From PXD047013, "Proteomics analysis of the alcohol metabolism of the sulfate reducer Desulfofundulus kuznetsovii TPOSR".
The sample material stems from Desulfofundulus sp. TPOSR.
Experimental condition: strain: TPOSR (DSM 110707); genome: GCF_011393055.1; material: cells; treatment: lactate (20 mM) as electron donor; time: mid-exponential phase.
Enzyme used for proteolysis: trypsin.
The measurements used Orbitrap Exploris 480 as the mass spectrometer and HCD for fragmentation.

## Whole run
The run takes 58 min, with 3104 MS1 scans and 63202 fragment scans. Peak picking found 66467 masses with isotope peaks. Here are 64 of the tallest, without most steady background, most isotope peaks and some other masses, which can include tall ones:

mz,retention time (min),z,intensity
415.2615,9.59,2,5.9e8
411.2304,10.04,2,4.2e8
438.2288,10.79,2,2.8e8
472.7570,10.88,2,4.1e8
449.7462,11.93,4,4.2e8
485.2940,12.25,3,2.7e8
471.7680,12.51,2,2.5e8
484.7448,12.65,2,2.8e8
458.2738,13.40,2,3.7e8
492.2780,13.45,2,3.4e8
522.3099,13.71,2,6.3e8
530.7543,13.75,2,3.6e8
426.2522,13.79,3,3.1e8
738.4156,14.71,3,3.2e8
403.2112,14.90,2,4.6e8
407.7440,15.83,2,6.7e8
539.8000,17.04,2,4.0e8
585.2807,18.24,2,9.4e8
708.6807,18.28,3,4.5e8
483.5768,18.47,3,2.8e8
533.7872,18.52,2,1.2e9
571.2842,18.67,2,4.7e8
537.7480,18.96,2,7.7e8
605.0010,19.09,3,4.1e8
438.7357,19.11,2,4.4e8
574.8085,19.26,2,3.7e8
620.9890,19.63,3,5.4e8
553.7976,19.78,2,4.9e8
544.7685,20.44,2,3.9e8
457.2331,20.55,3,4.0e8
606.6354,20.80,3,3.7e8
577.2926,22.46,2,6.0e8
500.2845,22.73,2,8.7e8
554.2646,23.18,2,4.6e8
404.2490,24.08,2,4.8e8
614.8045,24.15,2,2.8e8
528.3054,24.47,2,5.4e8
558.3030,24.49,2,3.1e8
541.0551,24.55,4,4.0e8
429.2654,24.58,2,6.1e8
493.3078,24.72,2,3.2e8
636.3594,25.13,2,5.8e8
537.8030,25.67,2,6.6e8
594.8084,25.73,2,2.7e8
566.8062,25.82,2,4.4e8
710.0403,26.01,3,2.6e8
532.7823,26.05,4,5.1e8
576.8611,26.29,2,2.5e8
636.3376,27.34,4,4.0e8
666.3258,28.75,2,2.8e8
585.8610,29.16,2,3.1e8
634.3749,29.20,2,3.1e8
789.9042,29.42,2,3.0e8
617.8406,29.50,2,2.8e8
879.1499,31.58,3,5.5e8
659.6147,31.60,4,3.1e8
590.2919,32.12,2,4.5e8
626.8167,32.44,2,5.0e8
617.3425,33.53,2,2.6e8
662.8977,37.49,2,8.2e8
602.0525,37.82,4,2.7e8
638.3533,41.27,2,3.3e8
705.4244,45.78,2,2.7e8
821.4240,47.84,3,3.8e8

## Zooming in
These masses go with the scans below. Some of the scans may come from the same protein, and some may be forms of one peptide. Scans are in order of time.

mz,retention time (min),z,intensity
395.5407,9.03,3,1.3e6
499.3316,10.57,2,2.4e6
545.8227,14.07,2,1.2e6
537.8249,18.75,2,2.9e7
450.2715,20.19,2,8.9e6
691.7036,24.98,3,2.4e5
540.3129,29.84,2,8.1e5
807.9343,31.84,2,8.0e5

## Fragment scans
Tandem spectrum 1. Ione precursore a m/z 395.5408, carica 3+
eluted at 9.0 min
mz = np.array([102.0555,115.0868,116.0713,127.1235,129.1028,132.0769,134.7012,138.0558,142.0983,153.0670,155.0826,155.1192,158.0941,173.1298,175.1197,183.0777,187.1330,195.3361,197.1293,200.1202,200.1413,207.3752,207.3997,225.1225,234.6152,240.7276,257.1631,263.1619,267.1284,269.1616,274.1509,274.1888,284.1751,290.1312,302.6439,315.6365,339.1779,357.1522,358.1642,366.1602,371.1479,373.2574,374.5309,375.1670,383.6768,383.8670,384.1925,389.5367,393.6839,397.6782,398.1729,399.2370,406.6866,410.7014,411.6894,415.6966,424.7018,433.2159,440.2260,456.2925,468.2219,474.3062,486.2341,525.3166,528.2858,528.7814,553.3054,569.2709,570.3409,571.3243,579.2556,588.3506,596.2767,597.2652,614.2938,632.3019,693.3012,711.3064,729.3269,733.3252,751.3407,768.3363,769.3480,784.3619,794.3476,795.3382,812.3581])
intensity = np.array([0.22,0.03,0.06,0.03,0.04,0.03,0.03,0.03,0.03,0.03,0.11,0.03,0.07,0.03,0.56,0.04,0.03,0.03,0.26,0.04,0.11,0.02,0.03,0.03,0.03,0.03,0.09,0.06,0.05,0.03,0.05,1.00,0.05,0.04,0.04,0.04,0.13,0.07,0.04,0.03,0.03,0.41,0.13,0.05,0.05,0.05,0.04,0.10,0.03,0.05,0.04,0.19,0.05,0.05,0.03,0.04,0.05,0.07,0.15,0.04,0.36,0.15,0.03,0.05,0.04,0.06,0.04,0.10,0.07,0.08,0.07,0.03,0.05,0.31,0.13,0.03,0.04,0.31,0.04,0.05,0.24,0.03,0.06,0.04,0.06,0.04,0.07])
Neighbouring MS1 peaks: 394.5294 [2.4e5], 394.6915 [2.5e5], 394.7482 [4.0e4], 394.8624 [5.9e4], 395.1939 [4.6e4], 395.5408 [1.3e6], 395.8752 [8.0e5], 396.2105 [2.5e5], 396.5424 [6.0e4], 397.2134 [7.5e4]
Matched peaks: Imm-E = 102.0555, a2 = 155.0826, y1-17 = 158.0941, y1 = 175.1197, b2 = 183.0777, y3^2 = 187.1330, b4^2 = 234.6152, y2-17 = 257.1631, y2 = 274.1888, b5-18^2 = 290.1312, b3 = 339.1779, y3 = 373.2574, parent-18^3 = 389.5367, b7-18^2 = 397.6782, b7-17^2 = 398.1729, b7^2 = 406.6866, a4 = 440.2260, y4-18 = 456.2925, b4 = 468.2219, y4 = 474.3062, AREE internal = 486.2341, y9-18^2 = 528.2858, y9-17^2 = 528.7814, a5 = 569.2709, y5-18 = 570.3409, y5-17 = 571.3243, b5-18 = 579.2556, y5 = 588.3506, b5 = 597.2652, b6-18 = 693.3012, b6 = 711.3064, a7 = 784.3619, b7-18 = 794.3476, b7-17 = 795.3382, b7 = 812.3581
Top hit: [-18.0106]-EAREENTVVR (0.60)

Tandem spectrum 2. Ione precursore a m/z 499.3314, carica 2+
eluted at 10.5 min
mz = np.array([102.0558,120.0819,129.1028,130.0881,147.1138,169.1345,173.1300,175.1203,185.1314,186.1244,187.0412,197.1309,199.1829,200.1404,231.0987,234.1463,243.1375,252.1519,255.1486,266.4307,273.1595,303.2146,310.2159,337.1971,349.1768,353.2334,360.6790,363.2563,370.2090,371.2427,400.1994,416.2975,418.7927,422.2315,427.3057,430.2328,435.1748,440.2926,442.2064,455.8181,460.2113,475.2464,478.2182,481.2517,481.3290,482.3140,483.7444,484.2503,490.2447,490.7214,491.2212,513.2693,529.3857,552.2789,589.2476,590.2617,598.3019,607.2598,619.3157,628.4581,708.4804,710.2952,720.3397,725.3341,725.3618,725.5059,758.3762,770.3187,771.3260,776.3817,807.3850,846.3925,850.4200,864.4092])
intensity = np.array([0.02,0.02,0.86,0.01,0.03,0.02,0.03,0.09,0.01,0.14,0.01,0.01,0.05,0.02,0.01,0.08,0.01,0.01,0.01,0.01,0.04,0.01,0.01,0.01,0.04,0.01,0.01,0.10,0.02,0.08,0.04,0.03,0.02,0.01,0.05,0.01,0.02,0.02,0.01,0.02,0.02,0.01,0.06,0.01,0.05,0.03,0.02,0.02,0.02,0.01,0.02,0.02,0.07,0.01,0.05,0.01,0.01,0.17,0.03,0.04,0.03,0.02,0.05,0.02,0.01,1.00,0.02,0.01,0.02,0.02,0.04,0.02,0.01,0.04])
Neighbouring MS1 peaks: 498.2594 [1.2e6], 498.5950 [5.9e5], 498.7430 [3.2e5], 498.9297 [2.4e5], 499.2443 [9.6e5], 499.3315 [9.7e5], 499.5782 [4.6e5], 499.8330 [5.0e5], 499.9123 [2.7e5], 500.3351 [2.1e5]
Matched peaks: y1 = 175.1203, b3-18 = 255.1486, b3 = 273.1595, y2 = 303.2146, PVL internal = 310.2159, y6^2 = 363.2563, b4 = 370.2090, y3 = 416.2975, y7-17^2 = 418.7927, y7^2 = 427.3057, y8^2 = 455.8181, y4 = 529.3857, y5 = 628.4581, y6-17 = 708.4804, y6 = 725.5059
Top hit: SGKPVLLKR (0.99)

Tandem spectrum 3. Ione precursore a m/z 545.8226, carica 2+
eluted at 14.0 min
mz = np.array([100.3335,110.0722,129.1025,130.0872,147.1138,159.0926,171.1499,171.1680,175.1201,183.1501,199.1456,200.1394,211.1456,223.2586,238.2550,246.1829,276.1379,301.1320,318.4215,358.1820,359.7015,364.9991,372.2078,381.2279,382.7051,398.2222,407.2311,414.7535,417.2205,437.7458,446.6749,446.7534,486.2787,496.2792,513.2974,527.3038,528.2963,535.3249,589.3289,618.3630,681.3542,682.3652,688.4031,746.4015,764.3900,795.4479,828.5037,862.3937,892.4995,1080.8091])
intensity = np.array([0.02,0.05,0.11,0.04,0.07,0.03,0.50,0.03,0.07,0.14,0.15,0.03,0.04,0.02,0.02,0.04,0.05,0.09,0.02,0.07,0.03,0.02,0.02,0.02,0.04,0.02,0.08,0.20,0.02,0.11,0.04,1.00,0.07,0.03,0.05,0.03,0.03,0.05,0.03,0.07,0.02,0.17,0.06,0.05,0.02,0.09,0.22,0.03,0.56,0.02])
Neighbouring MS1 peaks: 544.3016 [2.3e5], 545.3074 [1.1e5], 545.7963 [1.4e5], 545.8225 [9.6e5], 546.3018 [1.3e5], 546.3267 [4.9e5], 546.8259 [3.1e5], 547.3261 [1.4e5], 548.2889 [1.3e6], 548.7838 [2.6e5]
Matched peaks: y1-18 = 129.1025, y1-17 = 130.0872, y1 = 147.1138, a2 = 171.1499, PI-28 internal = 183.1501, b2 = 199.1456, PI internal = 211.1456, M[+15.9949]K internal = 276.1379, PIM[+15.9949] internal = 358.1820, y6^2 = 398.2222, y3 = 407.2311, y7-64^2 = 414.7535, y7^2 = 446.7534, PIM[+15.9949]K internal = 486.2787, y4 = 535.3249, y5-64 = 618.3630, y5 = 682.3652, y6 = 795.4479, y7-64 = 828.5037, y7 = 892.4995
Top hit: VVPIM[+15.9949]KPYK (0.99)

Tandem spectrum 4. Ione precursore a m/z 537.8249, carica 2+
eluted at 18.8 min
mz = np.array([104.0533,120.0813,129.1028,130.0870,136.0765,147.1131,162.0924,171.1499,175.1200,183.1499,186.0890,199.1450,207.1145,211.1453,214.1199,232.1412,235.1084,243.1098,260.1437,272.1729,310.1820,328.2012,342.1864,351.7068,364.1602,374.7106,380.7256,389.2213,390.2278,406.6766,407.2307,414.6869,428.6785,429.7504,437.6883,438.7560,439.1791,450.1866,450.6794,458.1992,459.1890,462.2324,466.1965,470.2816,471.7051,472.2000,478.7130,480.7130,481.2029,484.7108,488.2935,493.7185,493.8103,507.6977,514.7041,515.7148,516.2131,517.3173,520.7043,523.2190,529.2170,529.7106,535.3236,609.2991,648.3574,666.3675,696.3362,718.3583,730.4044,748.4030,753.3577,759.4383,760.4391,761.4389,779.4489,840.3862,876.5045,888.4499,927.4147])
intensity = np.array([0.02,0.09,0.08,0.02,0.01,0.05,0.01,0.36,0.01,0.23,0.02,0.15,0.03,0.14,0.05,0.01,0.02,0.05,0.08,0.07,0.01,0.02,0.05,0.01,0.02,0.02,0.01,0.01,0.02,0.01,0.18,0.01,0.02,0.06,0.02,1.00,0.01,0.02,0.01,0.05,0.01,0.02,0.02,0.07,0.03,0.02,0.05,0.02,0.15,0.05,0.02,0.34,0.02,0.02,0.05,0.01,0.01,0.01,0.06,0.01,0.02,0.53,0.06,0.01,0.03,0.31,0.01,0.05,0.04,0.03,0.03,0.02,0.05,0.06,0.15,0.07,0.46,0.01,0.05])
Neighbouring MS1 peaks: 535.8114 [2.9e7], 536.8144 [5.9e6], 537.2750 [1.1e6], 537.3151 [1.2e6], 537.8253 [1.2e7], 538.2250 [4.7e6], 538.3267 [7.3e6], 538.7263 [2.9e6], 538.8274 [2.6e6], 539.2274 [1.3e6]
Compared with scan 3, this peptide measures about 16.00 Da lighter. Shared peaks include that scan's b2, y1, y3 and y4. Moved by the same mass, divided by the ion's charge: scan 3's y5 to 666.3675, y6 to 779.4489, y6^2 to 390.2278, y7 to 876.5045, y7^2 to 438.7560.
Matched peaks: Imm-M = 104.0533, y1-18 = 129.1028, y1-17 = 130.0870, Imm-Y = 136.0765, y1 = 147.1131, a2 = 171.1499, PI-28 internal = 183.1499, b2 = 199.1450, PI internal = 211.1453, MK internal = 260.1437, y2 = 310.1820, PIM internal = 342.1864, y3-18 = 389.2213, y6^2 = 390.2278, y3 = 407.2307, y7^2 = 438.7560, PIMK internal = 470.2816, y8^2 = 488.2935, y4-18 = 517.3173, y4 = 535.3236, y5 = 666.3675, y6 = 779.4489, y7 = 876.5045
Top hit: VVPIMKPYK (0.99)
Likely also present: FSSGSFTEGR/2 at m/z 537.75, with y1 = 175.1200, y2 = 232.1412, b2 = 235.1084, y4 = 462.2324, b5 = 466.1965, y5 = 609.2991, y6 = 696.3362, y7 = 753.3577, y8 = 840.3862, y9 = 927.4147

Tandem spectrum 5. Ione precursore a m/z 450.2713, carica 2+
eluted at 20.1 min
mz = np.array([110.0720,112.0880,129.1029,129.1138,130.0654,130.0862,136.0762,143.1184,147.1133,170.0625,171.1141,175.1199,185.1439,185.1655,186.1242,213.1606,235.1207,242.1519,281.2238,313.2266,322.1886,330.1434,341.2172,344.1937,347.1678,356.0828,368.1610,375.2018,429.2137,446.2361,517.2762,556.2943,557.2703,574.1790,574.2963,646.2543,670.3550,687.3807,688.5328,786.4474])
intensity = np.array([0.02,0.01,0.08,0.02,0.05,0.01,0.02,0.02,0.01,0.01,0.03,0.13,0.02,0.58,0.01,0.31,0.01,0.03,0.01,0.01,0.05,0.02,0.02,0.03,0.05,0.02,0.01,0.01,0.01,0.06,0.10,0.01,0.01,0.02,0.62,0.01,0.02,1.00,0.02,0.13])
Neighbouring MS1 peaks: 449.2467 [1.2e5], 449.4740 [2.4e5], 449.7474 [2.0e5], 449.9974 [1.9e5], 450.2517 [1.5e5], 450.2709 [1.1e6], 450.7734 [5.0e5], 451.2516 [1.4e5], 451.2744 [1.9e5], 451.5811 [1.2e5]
Matched peaks: Imm-R-17 = 112.0880, Imm-R = 129.1138, IG-28 internal = 143.1184, IG internal = 171.1141, y1 = 175.1199, a2 = 185.1655, b2 = 213.1606, IGA internal = 242.1519, y3-17 = 330.1434, VIGA internal = 341.2172, y7^2 = 344.1937, y3 = 347.1678, y4-17 = 429.2137, y4 = 446.2361, y5 = 517.2762, y6-17 = 557.2703, y6 = 574.2963, y7-17 = 670.3550, y7 = 687.3807, y8 = 786.4474
Top hit: IVIGAVGDR (0.99)

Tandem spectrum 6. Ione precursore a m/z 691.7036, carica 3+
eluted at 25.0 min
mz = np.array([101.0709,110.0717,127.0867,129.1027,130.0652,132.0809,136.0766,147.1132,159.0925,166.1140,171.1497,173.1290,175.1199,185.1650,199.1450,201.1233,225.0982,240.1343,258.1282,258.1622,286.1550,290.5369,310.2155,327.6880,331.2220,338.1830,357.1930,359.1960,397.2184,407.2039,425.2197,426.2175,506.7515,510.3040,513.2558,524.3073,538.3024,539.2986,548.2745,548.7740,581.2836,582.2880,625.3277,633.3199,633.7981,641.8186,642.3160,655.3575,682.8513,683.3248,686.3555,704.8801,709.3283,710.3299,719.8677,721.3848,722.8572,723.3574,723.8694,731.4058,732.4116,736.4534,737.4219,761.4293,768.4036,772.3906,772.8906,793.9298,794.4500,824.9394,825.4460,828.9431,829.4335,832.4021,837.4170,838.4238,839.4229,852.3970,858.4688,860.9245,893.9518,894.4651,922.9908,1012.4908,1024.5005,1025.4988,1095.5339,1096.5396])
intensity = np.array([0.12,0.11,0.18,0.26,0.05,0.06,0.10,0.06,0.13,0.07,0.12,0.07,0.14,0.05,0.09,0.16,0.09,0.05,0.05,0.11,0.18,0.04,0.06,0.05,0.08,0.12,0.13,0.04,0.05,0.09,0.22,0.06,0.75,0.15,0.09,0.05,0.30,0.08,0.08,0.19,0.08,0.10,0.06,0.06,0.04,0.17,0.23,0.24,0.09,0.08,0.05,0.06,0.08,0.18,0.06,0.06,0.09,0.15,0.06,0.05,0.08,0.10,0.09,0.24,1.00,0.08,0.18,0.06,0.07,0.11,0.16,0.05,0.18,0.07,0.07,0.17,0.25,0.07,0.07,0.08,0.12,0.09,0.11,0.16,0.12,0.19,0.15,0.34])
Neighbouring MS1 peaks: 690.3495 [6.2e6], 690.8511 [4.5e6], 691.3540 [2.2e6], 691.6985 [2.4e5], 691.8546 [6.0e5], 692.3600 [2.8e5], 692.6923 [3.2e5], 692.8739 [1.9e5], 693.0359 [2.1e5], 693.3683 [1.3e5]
Matched peaks: Imm-H = 110.0717, y2^2 = 166.1140, a2 = 173.1290, y1 = 175.1199, b2 = 201.1233, LPV internal = 310.2155, y2 = 331.2220, y6^2 = 338.1830, a4 = 397.2184, b4-18 = 407.2039, b4 = 425.2197, y9^2 = 506.7515, a5 = 510.3040, PVIVD internal = 524.3073, b5 = 538.3024, y13^2 = 719.8677, y14^2 = 768.4036, y15^2 = 824.9394, y15^2 M+1 = 825.4460, y9 = 1012.4908
Top hit: SLSHLPVIVDPSH[+15.9949]ATGDRR (0.30) / SLSHLPVIVDP[+15.9949]SHATGDRR (0.10)

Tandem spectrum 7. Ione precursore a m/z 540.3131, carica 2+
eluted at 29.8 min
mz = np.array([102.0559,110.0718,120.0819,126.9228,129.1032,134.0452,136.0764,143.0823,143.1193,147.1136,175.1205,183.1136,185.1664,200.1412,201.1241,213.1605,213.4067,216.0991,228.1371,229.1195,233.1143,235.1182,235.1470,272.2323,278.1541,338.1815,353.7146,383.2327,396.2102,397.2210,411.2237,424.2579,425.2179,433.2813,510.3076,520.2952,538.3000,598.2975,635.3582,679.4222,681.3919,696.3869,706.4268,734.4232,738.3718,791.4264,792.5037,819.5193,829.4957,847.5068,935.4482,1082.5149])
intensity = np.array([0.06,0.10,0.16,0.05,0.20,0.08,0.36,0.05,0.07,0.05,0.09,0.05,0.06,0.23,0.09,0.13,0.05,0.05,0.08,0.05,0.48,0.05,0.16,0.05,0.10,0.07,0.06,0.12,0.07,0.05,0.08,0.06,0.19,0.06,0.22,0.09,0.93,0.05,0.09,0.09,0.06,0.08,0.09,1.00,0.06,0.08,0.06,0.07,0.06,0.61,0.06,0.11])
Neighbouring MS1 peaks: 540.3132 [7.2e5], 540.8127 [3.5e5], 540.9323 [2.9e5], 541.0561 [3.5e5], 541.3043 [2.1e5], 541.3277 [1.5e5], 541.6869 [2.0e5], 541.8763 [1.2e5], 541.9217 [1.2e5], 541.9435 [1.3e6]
Matched peaks: Imm-H = 110.0718, y1 = 134.0452, b2-18 = 183.1136, VI-28 internal = 185.1664, b2 = 201.1241, VI internal = 213.1605, y2 = 233.1143, LSH internal = 338.1815, a4 = 397.2210, b8^2 = 424.2579, b4 = 425.2179, a5 = 510.3076, b5-18 = 520.2952, b5 = 538.3000, b6 = 635.3582, a7 = 706.4268, b7 = 734.4232, b8-18 = 829.4957, b8 = 847.5068
Top hit: SLSHLPVIVD (0.99)

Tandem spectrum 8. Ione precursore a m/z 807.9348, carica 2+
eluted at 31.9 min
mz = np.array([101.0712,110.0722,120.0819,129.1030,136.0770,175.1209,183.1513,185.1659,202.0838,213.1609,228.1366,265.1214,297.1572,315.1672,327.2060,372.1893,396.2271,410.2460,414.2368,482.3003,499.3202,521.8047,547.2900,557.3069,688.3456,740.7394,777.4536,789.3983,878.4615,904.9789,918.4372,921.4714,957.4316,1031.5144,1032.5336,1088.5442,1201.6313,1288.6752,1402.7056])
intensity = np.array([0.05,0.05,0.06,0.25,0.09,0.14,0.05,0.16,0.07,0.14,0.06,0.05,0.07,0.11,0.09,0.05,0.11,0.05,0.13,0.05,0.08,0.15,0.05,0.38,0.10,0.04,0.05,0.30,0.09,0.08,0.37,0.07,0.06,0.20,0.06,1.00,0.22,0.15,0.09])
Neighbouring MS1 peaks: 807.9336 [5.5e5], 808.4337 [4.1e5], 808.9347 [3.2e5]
Matched peaks: y1 = 175.1209, a2 = 185.1659, NS internal = 202.0838, b2 = 213.1609, LN internal = 228.1366, LNS-18 internal = 297.1572, LNS internal = 315.1672, b3 = 327.2060, NSLG internal = 372.1893, b4-18 = 396.2271, b4 = 414.2368, y5 = 557.3069, y6 = 688.3456, y7 = 789.3983, y8 = 918.4372, y9 = 1031.5144, y10 = 1088.5442, y11 = 1201.6313, y12 = 1288.6752, y13 = 1402.7056
Top hit: VLNSLGLETMPGVER (0.99)

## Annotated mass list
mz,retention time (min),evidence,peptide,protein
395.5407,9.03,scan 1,[-18.0106]-EAREENTVVR (uncertain),"a variant or close relative of 3-deoxy-D-arabinoheptulosonate-7-phosphate synthase (A0A1M6BBX5), if the peptide is right"
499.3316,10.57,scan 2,SGKPVLLKR,3-deoxy-D-arabinoheptulosonate-7-phosphate synthase (A0A1M6BBX5)
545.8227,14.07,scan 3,VVPIM[+15.9949]KPYK,3-deoxy-D-arabinoheptulosonate-7-phosphate synthase (A0A1M6BBX5)
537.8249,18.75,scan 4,VVPIMKPYK,3-deoxy-D-arabinoheptulosonate-7-phosphate synthase (A0A1M6BBX5)
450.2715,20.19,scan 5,IVIGAVGDR,3-deoxy-D-arabinoheptulosonate-7-phosphate synthase (A0A1M6BBX5)
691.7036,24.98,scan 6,SLSHLPVIVDPSH[+15.9949]ATGDRR (only a guess),"3-deoxy-D-arabinoheptulosonate-7-phosphate synthase (A0A1M6BBX5), if the peptide is right"
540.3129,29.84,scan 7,SLSHLPVIVD,3-deoxy-D-arabinoheptulosonate-7-phosphate synthase (A0A1M6BBX5)
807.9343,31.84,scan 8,VLNSLGLETMPGVER,3-deoxy-D-arabinoheptulosonate-7-phosphate synthase (A0A1M6BBX5)

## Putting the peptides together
- Scans 2, 3, 4, 5, 7 and 8: 5 peptides of 3-deoxy-D-arabinoheptulosonate-7-phosphate synthase (SAMN02745219_00384, A0A1M6BBX5, Desulfofundulus thermosubterraneus). These scans cover residues 37-45, 47-70, 200-208 and 260-269 of its 337 residues. Scans 1 and 6 may belong here too.